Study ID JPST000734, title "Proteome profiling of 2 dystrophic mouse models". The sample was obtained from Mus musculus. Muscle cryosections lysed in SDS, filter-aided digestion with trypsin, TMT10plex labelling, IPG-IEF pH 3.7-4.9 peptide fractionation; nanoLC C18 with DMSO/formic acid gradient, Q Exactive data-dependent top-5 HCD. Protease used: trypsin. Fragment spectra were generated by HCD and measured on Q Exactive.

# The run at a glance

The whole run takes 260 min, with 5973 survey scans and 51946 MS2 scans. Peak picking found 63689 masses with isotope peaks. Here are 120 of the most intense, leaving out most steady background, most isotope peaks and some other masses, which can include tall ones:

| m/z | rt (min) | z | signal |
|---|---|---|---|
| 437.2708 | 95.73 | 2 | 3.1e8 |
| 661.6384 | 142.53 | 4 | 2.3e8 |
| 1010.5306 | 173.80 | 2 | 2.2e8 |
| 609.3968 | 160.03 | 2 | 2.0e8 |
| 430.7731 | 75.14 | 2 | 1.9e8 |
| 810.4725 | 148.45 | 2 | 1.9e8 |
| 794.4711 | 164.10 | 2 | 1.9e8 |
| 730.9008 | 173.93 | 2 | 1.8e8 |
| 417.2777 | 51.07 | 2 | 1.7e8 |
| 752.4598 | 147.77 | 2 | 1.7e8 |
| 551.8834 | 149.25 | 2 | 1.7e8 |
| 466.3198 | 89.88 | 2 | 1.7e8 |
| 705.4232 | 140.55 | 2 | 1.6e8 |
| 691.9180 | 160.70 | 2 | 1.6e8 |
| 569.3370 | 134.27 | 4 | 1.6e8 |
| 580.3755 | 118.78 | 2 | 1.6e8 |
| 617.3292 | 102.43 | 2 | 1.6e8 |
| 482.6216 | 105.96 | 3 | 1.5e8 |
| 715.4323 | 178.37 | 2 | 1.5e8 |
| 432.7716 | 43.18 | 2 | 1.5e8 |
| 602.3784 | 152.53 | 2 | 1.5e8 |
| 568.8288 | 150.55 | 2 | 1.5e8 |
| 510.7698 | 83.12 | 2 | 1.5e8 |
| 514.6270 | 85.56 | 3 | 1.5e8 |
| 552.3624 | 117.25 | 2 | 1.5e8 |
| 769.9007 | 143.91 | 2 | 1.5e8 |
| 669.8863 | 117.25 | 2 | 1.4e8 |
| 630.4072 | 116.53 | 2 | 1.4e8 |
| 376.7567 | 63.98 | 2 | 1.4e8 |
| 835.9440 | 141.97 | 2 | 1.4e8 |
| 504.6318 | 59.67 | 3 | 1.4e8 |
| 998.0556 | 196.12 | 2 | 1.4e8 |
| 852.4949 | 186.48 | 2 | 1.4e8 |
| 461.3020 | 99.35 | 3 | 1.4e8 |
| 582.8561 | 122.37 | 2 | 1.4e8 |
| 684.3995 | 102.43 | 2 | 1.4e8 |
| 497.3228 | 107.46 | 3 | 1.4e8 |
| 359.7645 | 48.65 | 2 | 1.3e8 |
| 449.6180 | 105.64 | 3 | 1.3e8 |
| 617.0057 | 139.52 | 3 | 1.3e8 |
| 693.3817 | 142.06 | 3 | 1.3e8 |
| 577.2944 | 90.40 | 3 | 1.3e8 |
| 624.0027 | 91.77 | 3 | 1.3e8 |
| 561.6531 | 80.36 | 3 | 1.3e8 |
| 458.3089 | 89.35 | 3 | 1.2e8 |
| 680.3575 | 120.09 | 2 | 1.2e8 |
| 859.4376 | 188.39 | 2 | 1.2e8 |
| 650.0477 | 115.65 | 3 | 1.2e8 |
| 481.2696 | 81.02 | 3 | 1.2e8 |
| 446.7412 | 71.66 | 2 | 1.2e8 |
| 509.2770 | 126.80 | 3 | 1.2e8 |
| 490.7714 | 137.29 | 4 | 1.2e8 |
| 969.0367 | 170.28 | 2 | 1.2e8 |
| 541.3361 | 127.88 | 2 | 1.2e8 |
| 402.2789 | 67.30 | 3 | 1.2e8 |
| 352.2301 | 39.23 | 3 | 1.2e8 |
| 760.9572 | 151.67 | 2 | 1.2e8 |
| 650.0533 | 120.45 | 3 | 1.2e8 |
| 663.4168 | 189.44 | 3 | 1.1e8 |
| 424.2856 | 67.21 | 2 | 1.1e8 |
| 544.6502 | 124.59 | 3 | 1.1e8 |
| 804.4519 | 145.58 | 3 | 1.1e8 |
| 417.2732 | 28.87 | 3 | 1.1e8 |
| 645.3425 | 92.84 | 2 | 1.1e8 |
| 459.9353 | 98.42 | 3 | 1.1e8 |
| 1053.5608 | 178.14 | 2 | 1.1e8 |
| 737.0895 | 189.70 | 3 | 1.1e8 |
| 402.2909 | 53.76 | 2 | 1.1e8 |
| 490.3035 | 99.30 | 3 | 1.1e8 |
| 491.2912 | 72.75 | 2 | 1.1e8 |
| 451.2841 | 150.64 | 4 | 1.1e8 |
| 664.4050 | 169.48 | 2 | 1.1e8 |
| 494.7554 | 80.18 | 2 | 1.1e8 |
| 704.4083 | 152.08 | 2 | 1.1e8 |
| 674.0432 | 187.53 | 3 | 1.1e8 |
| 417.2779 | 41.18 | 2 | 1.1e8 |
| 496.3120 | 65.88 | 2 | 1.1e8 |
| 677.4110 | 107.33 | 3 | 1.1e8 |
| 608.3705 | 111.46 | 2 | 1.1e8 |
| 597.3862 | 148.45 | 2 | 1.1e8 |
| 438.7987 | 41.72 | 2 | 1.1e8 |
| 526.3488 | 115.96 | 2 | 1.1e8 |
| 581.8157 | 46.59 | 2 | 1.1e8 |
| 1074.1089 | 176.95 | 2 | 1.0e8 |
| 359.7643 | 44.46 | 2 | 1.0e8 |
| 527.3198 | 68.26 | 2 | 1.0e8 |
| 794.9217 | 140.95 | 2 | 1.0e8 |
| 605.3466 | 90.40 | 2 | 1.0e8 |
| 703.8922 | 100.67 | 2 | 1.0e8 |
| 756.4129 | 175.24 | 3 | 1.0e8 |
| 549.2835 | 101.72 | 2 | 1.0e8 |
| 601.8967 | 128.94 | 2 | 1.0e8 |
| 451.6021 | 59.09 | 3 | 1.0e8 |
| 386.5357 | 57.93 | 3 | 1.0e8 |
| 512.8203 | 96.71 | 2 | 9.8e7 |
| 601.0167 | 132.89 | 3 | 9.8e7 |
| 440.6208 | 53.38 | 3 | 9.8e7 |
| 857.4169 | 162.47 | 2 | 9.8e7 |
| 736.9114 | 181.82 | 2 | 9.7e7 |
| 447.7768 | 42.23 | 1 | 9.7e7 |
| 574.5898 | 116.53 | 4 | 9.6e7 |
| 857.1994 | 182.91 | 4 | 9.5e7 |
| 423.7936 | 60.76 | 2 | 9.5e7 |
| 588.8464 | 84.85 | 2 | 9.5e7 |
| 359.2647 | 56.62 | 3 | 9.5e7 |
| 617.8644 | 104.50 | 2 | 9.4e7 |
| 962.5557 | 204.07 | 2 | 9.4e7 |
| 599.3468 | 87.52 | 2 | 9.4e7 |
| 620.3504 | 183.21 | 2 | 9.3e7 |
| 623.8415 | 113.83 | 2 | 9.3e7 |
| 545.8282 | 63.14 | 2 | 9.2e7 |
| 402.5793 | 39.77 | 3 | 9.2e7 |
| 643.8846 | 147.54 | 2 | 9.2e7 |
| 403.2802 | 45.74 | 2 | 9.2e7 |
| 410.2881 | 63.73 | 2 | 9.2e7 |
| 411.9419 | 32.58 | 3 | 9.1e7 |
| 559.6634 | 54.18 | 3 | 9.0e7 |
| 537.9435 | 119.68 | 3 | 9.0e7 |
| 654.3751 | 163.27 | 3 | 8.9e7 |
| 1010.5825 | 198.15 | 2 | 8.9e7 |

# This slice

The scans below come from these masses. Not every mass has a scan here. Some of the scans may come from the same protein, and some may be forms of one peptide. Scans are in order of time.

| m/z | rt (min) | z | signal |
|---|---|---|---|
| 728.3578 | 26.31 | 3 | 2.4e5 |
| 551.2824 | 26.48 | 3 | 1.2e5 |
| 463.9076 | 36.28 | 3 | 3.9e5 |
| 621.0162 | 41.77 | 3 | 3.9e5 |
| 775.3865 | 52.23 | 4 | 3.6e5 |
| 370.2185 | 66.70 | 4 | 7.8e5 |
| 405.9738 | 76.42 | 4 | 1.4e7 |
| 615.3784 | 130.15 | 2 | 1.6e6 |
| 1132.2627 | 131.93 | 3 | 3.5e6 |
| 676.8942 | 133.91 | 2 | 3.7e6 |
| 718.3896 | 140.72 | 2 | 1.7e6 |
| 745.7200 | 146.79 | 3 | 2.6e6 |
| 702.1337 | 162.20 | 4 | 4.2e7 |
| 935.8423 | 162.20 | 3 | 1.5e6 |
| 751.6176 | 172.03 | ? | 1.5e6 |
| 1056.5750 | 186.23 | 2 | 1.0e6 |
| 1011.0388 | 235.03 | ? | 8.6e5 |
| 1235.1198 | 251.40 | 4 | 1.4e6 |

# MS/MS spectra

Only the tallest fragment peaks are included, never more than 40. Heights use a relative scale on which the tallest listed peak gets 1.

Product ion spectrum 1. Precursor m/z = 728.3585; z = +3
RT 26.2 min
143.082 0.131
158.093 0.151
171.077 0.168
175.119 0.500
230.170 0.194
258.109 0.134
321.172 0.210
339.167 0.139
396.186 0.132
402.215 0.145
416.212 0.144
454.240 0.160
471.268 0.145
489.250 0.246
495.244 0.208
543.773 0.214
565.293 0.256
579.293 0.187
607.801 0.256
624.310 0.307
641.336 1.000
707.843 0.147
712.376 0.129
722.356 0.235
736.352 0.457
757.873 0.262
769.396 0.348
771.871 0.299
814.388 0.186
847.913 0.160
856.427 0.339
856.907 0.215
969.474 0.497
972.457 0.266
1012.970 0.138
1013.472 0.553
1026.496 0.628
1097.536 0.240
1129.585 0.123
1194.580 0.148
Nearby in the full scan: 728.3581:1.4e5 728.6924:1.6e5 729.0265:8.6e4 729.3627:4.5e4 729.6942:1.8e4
Suggested sequence: (tmt)-SGDRGETGPAGP(ox)SGAP(ox)GPAGAR
ID confidence: 75%
Protein: Collagen alpha-1(III) chain (Col3a1, P08121), if the peptide is right
Identified fragments: 143.082 int(GP(ox)-CO), 158.093 y1-NH3+, 171.077 int(GP(ox)), 175.119 y1+, 230.170 cleaved tag, 258.109 int(GP(ox)S), 321.172 y7++, 339.167 int(PAGP(ox)), 396.186 int(P(ox)GPAG), 416.212 b6++, 454.240 y5-NH3+, 471.268 y5+, 489.250 b3+, 495.244 b8++, 543.773 b9++, 579.293 b10++, 607.801 b11++, 624.310 y7-NH3+, 641.336 y7+, 707.843 b13++, 712.376 y8+, 722.356 precursor-H2O+++, 736.352 b14++, 769.396 y9+, 771.871 b15++, 814.388 b6-NH3+, 847.913 y19++, 856.427 y10+, 856.907 b17++, 969.474 y11+, 972.457 b8-NH3+, 1026.496 y12+, 1097.536 y13+, 1194.580 y14+

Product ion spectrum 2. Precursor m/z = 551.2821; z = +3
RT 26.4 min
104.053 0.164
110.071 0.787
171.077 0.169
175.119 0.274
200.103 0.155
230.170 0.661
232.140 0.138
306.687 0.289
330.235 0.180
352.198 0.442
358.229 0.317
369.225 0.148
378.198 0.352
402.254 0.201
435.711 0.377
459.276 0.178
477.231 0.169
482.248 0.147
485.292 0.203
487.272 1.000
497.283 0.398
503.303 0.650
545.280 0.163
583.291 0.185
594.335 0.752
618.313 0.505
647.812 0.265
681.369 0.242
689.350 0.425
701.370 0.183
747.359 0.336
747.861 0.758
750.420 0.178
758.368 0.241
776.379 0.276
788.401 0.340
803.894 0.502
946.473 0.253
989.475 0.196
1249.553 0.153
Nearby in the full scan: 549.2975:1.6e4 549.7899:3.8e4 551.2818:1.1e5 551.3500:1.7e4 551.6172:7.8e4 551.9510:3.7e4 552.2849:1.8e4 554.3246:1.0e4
Suggested sequence: (tmt)-TATHDDTSPGAPPR
ID confidence: 99%
Protein: Tenascin XB (Tnxb, A0A5F8MPH8)
Identified fragments: 110.071 H immonium, 175.119 y1+, 230.170 cleaved tag, 352.198 y3-NH3+, 369.225 y3+, 378.198 b5++, 402.254 b2+, 435.711 b6++, 477.231 b7-H2O++, 485.292 b3-H2O+, 497.283 y5+, 503.303 b3+, 545.280 precursor-H2O+++, 594.335 y6+, 681.369 y7+

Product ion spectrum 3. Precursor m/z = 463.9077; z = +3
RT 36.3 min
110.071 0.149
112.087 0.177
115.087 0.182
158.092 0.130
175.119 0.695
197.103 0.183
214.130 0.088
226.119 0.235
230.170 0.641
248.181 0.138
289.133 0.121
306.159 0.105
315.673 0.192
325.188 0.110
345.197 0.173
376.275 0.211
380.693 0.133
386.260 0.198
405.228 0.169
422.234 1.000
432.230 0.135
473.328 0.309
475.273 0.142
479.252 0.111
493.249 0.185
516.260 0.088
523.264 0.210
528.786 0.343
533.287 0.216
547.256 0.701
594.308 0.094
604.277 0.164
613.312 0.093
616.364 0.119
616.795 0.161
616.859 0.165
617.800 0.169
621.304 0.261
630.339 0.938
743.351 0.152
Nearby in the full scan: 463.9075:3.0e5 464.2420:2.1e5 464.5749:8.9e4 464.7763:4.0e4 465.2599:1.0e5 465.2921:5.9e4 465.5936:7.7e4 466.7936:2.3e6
Suggested sequence: (tmt)-DSDGRPQVMR
ID confidence: 99%
Protein: Tenascin XB (Tnxb, A0A5F8MPH8)
Identified fragments: 112.087 R-NH3 immonium, 158.092 y1-NH3+, 175.119 y1+, 214.130 int(GR), 226.119 int(PQ), 230.170 cleaved tag, 289.133 y2-NH3+, 306.159 y2+, 315.673 y5++, 325.188 int(PQV), 345.197 b1+, 380.693 b5++, 405.228 y3+, 422.234 y7++, 432.230 b2+, 493.249 b7++, 516.260 y4-NH3+, 523.264 y9++, 533.287 y4+, 547.256 b3+, 604.277 b4+, 613.312 y5-NH3+, 630.339 y5+, 743.351 b5-NH3+

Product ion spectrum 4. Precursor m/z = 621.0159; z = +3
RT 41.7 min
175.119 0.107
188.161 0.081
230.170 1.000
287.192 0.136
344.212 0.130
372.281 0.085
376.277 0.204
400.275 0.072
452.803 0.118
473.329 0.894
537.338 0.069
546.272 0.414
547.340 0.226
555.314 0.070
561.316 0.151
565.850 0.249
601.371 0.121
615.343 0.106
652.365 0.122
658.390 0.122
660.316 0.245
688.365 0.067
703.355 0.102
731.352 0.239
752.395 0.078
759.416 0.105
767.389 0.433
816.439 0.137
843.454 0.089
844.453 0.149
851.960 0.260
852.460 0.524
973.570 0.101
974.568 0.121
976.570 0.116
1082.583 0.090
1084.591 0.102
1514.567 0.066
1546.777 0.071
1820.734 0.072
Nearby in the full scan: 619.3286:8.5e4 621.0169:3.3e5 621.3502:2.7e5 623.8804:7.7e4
Suggested sequence: (tmt)-NSDNAPEK(tmt)GNK(tmt)
ID confidence: 99%
Protein: a variant or close relative of Myc box-dependent-interacting protein 1 (Bin1, O08539)
Identified fragments: 230.170 cleaved tag, 344.212 b1+, 376.277 y1+, 452.803 y4++, 546.272 b3+, 547.340 y3+, 565.850 y6++, 601.371 y7++, 615.343 precursor-NH3+++, 658.390 y8++, 660.316 b4+, 703.355 a5+, 731.352 b5+, 759.416 y10++

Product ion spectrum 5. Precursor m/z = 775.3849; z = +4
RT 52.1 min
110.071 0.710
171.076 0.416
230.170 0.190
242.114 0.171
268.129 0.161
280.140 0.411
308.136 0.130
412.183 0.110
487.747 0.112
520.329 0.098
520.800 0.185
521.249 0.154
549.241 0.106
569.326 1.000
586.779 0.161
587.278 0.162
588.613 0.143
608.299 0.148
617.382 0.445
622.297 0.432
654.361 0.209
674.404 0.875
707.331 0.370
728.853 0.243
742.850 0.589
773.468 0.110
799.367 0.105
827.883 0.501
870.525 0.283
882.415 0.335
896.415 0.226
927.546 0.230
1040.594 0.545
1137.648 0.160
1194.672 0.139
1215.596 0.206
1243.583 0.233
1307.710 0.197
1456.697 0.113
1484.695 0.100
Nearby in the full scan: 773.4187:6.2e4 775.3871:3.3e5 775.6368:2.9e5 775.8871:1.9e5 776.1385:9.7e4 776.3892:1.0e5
Suggested sequence: (tmt)-GDRGENGSP(ox)GAP(ox)GAP(ox)GHP(ox)GPP(ox)GPVGPSGK(tmt)
ID confidence: 65%
Protein: Collagen alpha-1(III) chain (Col3a1, P08121), if the peptide is right
Identified fragments: 110.071 H immonium, 171.076 int(P(ox)G), 230.170 cleaved tag, 242.114 int(P(ox)GA), 268.129 int(P(ox)GP), 308.136 int(P(ox)GH), 412.183 int(P(ox)GAP(ox)G), 520.329 y3+, 520.800 y9++, 549.241 int(P(ox)GAP(ox)GH), 569.326 y10++, 586.779 b10++, 587.278 b10++ isotope, 617.382 y4+, 622.297 b11++, 654.361 y12++, 674.404 y5+, 707.331 b13++, 742.850 b14++, 773.468 y6+, 799.367 b15++, 827.883 b16++, 870.525 y7+, 896.415 b17++, 927.546 y8+, 1040.594 y9+, 1137.648 y10+, 1194.672 y11+, 1215.596 a11+, 1243.583 b11+, 1307.710 y12+, 1456.697 a14+, 1484.695 b14+

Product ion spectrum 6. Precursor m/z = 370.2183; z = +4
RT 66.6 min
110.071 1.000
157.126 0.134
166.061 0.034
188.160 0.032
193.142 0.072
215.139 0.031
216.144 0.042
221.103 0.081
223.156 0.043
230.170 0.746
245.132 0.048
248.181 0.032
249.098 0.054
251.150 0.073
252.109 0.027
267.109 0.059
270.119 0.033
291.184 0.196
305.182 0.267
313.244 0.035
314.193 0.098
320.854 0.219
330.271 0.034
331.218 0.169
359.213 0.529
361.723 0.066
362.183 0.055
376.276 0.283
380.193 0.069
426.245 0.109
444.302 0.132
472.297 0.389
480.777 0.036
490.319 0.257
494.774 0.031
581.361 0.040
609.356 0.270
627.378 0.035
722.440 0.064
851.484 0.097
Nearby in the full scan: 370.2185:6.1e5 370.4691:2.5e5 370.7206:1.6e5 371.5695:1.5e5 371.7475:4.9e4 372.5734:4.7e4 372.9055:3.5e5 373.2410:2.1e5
Suggested sequence: (tmt)-EIHLEHNK(tmt)
ID confidence: 99%
Protein: Asporin (Aspn, Q99MQ4)
Identified fragments: 110.071 H immonium, 223.156 int(IH-CO), 230.170 cleaved tag, 249.098 int(EH-H2O), 251.150 int(IH), 252.109 int(HN), 267.109 int(EH), 305.182 b3++, 314.193 y3++, 331.218 a1+, 359.213 b1+, 361.723 b4++, 362.183 int(HLE-H2O), 376.276 y1+, 380.193 int(HLE), 426.245 b5++, 444.302 a2+, 472.297 b2+, 490.319 y2+, 494.774 b6++, 581.361 a3+, 609.356 b3+, 627.378 y3+, 722.440 b4+, 851.484 b5+

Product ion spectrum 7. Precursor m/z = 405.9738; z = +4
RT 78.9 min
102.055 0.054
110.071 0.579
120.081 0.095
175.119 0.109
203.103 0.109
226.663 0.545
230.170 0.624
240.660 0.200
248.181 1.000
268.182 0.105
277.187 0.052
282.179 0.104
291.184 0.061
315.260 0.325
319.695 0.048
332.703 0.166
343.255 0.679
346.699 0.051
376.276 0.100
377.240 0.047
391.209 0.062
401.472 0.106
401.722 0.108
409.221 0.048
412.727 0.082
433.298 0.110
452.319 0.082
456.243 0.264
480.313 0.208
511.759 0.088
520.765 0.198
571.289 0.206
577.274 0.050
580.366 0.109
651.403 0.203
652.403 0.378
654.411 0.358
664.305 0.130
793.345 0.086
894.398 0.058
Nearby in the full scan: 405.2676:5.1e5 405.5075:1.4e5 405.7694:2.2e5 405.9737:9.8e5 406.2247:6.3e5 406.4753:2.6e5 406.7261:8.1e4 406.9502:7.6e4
Suggested sequence: (tmt)-SYETMLSFGK(tmt)
ID confidence: 85%
Protein: Receptor expression-enhancing protein 4 (Reep4, Q8K072)
Identified fragments: 102.055 E immonium, 120.081 F immonium, 230.170 cleaved tag, 282.179 y3-NH3++, 376.276 y1+, 401.472 precursor-H2O++++, 401.722 precursor-NH3++++, 433.298 y2+, 571.289 y8++, 580.366 y3+

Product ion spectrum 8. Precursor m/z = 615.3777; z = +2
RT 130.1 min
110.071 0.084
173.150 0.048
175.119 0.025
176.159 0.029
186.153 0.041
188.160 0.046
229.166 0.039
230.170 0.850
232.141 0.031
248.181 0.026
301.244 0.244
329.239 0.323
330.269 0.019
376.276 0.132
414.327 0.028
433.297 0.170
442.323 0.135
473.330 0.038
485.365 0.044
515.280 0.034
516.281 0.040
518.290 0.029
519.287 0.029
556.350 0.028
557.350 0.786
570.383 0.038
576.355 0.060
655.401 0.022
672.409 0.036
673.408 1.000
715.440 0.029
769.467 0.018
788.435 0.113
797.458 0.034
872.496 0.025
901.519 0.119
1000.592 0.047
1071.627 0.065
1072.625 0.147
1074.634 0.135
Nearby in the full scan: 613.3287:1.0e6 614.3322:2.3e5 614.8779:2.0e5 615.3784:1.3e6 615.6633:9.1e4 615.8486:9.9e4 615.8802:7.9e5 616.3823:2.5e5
Suggested sequence: (tmt)-VLDPE(me)GK(tmt)
ID confidence: 90%
Protein: Myosin regulatory light chain 11 (Myl11, P97457) (or a close relative)
Identified fragments: 230.170 cleaved tag, 301.244 a1+, 329.239 b1+, 376.276 y1+, 414.327 a2+, 433.297 y2+, 442.323 b2+, 557.350 b3+, 576.355 y3+, 655.401 y4-H2O+, 673.408 y4+, 769.467 a5+, 788.435 y5+, 797.458 b5+, 901.519 y6+

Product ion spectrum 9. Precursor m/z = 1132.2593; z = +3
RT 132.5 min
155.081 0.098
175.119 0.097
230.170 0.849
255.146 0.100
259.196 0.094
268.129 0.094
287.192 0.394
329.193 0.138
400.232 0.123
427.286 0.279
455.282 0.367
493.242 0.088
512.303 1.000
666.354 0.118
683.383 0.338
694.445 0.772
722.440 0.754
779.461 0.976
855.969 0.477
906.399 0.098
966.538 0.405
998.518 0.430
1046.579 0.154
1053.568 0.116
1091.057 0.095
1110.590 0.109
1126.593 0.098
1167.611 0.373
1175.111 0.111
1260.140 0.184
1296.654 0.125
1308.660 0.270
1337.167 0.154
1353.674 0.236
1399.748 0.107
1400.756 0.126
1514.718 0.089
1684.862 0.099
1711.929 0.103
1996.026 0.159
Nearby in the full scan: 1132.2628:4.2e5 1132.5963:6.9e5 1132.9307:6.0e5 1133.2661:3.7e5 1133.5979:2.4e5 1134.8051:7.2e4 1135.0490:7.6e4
Suggested sequence: (tmt)-GPAGPIGPP(ox)GPAGQP(ox)GDK(tmt)GEGGSP(ox)GLP(ox)GIAGPR
ID confidence: 75%
Protein: Collagen alpha-1(III) chain (Col3a1, P08121), if the peptide is right
Identified fragments: 155.081 int(GP), 175.119 y1+, 230.170 cleaved tag, 255.146 y2-NH3+, 259.196 a1+, 268.129 int(GPP(ox)), 287.192 b1+, 329.193 y3+, 400.232 y4+, 427.286 a3+, 455.282 b3+, 493.242 int(PP(ox)GPAG), 512.303 b4+, 666.354 y7-NH3+, 683.383 y7+, 694.445 a6+, 722.440 b6+, 779.461 b7+, 855.969 y16++, 966.538 y10+, 998.518 y19++, 1046.579 b10+, 1053.568 y11+, 1091.057 y21++, 1110.590 y12+, 1167.611 y13+, 1175.111 y23++, 1260.140 y25++, 1296.654 y14+, 1308.660 y26++, 1337.167 y27++, 1353.674 y15+, 1399.748 b14+, 1400.756 b14+ isotope, 1684.862 b17+, 1996.026 y19+

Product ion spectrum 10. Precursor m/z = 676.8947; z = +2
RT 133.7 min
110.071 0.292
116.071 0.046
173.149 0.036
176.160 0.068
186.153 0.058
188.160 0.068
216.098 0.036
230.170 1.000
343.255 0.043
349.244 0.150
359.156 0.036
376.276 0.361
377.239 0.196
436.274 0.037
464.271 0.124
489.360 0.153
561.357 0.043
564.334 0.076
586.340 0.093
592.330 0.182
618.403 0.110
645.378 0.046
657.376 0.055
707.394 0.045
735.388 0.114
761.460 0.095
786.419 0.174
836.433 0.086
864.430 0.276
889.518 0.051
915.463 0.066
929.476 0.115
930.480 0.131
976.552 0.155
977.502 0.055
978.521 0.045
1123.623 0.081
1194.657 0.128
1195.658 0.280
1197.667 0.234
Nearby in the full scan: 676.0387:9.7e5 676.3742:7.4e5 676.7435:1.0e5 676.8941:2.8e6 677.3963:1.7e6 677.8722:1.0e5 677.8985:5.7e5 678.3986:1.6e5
Suggested sequence: (tmt)-FSQE(me)EIK(tmt)
ID confidence: 90%
Protein: Myosin regulatory light chain 11 (Myl11, P97457) (or a close relative)
Identified fragments: 230.170 cleaved tag, 349.244 a1+, 359.156 int(SQE(me)), 376.276 y1+, 377.239 b1+, 436.274 a2+, 464.271 b2+, 489.360 y2+, 564.334 a3+, 592.330 b3+, 618.403 y3+, 707.394 a4+, 735.388 b4+, 761.460 y4+, 836.433 a5+, 864.430 b5+, 889.518 y5+, 976.552 y6+

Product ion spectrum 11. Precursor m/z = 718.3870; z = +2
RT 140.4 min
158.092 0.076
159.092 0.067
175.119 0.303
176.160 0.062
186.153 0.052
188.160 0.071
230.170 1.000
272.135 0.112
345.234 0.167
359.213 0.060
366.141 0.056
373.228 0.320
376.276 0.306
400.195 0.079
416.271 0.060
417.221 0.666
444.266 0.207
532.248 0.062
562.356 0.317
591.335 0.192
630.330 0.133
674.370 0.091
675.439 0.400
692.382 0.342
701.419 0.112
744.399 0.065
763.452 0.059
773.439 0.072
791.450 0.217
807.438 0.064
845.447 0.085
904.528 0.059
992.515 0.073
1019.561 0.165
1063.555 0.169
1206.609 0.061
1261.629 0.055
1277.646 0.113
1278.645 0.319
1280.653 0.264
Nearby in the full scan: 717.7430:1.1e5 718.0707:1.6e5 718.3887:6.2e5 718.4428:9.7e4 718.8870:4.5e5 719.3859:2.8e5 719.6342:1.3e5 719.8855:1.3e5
Suggested sequence: (tmt)-E(me)AFTVIDQNR
ID confidence: 90%
Protein: Myosin regulatory light chain 11 (Myl11, P97457)
Identified fragments: 158.092 y1-NH3+, 175.119 y1+, 230.170 cleaved tag, 272.135 y2-NH3+, 345.234 a1+, 373.228 b1+, 400.195 y3-NH3+, 416.271 a2+, 417.221 y3+, 444.266 b2+, 532.248 y4+, 591.335 b3+, 674.370 b4-H2O+, 692.382 b4+, 744.399 y6+, 763.452 a5+, 773.439 b5-H2O+, 791.450 b5+, 845.447 y7+, 904.528 b6+, 992.515 y8+, 1019.561 b7+, 1063.555 y9+

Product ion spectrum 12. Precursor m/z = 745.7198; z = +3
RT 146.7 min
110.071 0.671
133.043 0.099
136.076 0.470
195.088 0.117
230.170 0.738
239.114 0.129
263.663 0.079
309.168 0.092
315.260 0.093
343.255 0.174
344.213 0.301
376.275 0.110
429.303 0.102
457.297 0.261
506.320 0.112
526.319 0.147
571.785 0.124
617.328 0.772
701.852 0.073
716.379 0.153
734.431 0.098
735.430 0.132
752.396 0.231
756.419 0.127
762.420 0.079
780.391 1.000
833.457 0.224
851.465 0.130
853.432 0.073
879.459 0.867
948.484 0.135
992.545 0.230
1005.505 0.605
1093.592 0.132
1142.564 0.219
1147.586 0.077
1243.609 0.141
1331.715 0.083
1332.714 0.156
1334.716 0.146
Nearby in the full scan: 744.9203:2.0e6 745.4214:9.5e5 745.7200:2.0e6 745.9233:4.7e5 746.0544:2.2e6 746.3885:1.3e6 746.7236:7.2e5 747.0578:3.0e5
Suggested sequence: unassigned

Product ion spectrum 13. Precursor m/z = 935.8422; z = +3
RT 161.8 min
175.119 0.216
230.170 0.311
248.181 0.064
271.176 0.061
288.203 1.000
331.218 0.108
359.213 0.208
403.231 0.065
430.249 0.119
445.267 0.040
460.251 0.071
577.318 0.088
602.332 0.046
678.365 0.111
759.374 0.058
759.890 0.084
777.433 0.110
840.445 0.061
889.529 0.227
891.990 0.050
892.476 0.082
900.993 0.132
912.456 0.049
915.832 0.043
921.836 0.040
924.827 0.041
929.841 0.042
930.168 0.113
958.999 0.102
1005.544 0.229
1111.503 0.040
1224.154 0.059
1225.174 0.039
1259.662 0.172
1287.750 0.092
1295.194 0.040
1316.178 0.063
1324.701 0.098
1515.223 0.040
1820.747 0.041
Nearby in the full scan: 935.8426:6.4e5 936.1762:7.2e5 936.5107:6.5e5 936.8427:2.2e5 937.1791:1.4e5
Suggested sequence: (tmt)-EAFTVIDQNRDGIIDK(tmt)EDLR
ID confidence: 99%
Protein: Myosin regulatory light chain 11 (Myl11, P97457)
Identified fragments: 175.119 y1+, 230.170 cleaved tag, 271.176 y2-NH3+, 288.203 y2+, 331.218 a1+, 359.213 b1+, 403.231 y3+, 430.249 b2+, 445.267 y5++, 577.318 b3+, 602.332 int(DK(tmt)E), 678.365 b4+, 759.890 b11++, 777.433 b5+, 889.529 y5+, 891.990 y13-H2O++, 892.476 b14-H2O++, 900.993 y13++, 929.841 precursor-H2O+++, 930.168 precursor-NH3+++, 958.999 b15++, 1005.544 b7+, 1224.154 y19++, 1259.662 b18++, 1287.750 y9+

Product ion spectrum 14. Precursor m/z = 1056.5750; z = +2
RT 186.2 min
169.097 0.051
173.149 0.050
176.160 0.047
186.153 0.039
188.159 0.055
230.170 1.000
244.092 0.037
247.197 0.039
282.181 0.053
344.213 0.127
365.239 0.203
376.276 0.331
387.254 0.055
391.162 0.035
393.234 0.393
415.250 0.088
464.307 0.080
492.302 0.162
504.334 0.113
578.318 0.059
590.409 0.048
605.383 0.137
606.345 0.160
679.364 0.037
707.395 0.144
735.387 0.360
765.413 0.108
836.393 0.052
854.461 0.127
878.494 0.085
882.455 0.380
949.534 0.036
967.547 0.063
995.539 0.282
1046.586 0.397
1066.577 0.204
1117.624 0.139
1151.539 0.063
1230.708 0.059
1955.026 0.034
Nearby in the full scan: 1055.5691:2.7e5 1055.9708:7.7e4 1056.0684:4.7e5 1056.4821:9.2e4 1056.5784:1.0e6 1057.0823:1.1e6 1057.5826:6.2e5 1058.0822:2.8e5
Suggested sequence: (tmt)-YVNEFLAPALC(cam)TQK(tmt)
ID confidence: 90%
Protein: phosphopyruvate hydratase (Eno1, B0QZL1)
Identified fragments: 169.097 int(AP), 230.170 cleaved tag, 244.092 int(NE), 282.181 int(LAP), 365.239 a1+, 376.276 y1+, 391.162 int(NEF), 393.234 b1+, 464.307 a2+, 492.302 b2+, 504.334 y2+, 605.383 y3+, 606.345 b3+, 707.395 a4+, 735.387 b4+, 765.413 y4+, 854.461 a5+, 878.494 y5+, 882.455 b5+, 949.534 y6+, 967.547 a6+, 995.539 b6+, 1046.586 y7+, 1066.577 b7+, 1117.624 y8+, 1230.708 y9+
Looks chimeric with: (tmt)-NAYEESLDQLETLK(tmt), charge 2, m/z 1056.07; its peaks: 415.250 b2+, 578.318 b3+, 590.409 y3+, 836.393 b5+, 1151.539 b8+

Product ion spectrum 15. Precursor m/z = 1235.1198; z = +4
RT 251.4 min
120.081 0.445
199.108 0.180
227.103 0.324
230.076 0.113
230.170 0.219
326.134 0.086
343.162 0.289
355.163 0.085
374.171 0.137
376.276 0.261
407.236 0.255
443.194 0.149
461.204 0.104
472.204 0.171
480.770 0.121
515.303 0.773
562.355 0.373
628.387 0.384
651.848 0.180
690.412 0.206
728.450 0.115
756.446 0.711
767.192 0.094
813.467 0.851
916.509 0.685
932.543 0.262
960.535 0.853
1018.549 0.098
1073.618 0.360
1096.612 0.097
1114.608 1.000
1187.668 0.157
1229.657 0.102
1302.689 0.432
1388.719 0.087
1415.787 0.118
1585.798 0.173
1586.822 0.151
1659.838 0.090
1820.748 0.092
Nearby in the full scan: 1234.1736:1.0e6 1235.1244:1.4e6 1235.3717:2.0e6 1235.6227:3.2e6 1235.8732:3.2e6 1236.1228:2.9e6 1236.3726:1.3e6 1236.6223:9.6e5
Suggested sequence: (tmt)-GLDLQGFLNDLENAPEFSIFVLHAC(cam)AHNPTGTDPTPEQWK(tmt)
ID confidence: 90%
Protein: Aspartate aminotransferase, cytoplasmic (Got1, P05201)
Identified fragments: 120.081 F immonium, 199.108 int(PT), 227.103 int(PE), 230.076 int(ND), 230.170 cleaved tag, 343.162 int(LND), 355.163 int(PEQ), 374.171 int(PEF), 376.276 y1+, 461.204 int(PEFS), 472.204 int(NDLE), 515.303 b3+, 562.355 y2+, 628.387 b4+, 690.412 y3+, 728.450 a5+, 756.446 b5+, 813.467 b6+, 916.509 y5+, 932.543 a7+, 960.535 b7+, 1073.618 b8+, 1114.608 y7+, 1187.668 b9+, 1302.689 b10+, 1585.798 y12+, 1586.822 y12+ isotope

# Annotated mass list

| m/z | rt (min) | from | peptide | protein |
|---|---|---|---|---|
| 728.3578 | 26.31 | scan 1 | (tmt)-SGDRGETGPAGP(ox)SGAP(ox)GPAGAR (uncertain) | Col3a1, if the peptide is right |
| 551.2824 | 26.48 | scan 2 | (tmt)-TATHDDTSPGAPPR | Tnxb |
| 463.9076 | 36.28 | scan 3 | (tmt)-DSDGRPQVMR | Tnxb |
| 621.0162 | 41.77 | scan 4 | (tmt)-NSDNAPEK(tmt)GNK(tmt) | a variant or close relative of Bin1 |
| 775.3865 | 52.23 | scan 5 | (tmt)-GDRGENGSP(ox)GAP(ox)GAP(ox)GHP(ox)GPP(ox)GPVGPSGK(tmt) (uncertain) | Col3a1, if the peptide is right |
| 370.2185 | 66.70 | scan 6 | (tmt)-EIHLEHNK(tmt) | Aspn |
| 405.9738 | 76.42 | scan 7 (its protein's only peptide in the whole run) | (tmt)-SYETMLSFGK(tmt) | Reep4 (rests on one peptide) |
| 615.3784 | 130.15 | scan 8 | (tmt)-VLDPE(me)GK(tmt) | Myl11 (or a close relative) |
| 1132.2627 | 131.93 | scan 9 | (tmt)-GPAGPIGPP(ox)GPAGQP(ox)GDK(tmt)GEGGSP(ox)GLP(ox)GIAGPR (uncertain) | Col3a1, if the peptide is right |
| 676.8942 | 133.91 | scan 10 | (tmt)-FSQE(me)EIK(tmt) | Myl11 (or a close relative) |
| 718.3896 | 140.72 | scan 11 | (tmt)-E(me)AFTVIDQNR | Myl11 |
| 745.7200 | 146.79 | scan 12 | unassigned | - |
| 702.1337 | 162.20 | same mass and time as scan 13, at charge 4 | (tmt)-EAFTVIDQNRDGIIDK(tmt)EDLR | Myl11 |
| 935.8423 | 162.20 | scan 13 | (tmt)-EAFTVIDQNRDGIIDK(tmt)EDLR | Myl11 |
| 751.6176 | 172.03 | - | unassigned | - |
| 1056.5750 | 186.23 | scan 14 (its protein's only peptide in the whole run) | (tmt)-YVNEFLAPALC(cam)TQK(tmt) | Eno1 (rests on one peptide) |
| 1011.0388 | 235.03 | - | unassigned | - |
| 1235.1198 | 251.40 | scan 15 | (tmt)-GLDLQGFLNDLENAPEFSIFVLHAC(cam)AHNPTGTDPTPEQWK(tmt) | Got1 |

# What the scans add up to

- Scans 2 and 3: 2 peptides of Tenascin XB (Tnxb, A0A5F8MPH8). These scans cover residues 1986-1999 and 2453-2462 of its 4356 residues.
- Scans 8, 10, 11 and 13: 4 peptides of Myosin regulatory light chain 11 (Myl11, P97457). These scans cover residues 32-51, 106-112 and 131-137 of its 169 residues. 2 of the peptides could also come from a close relative.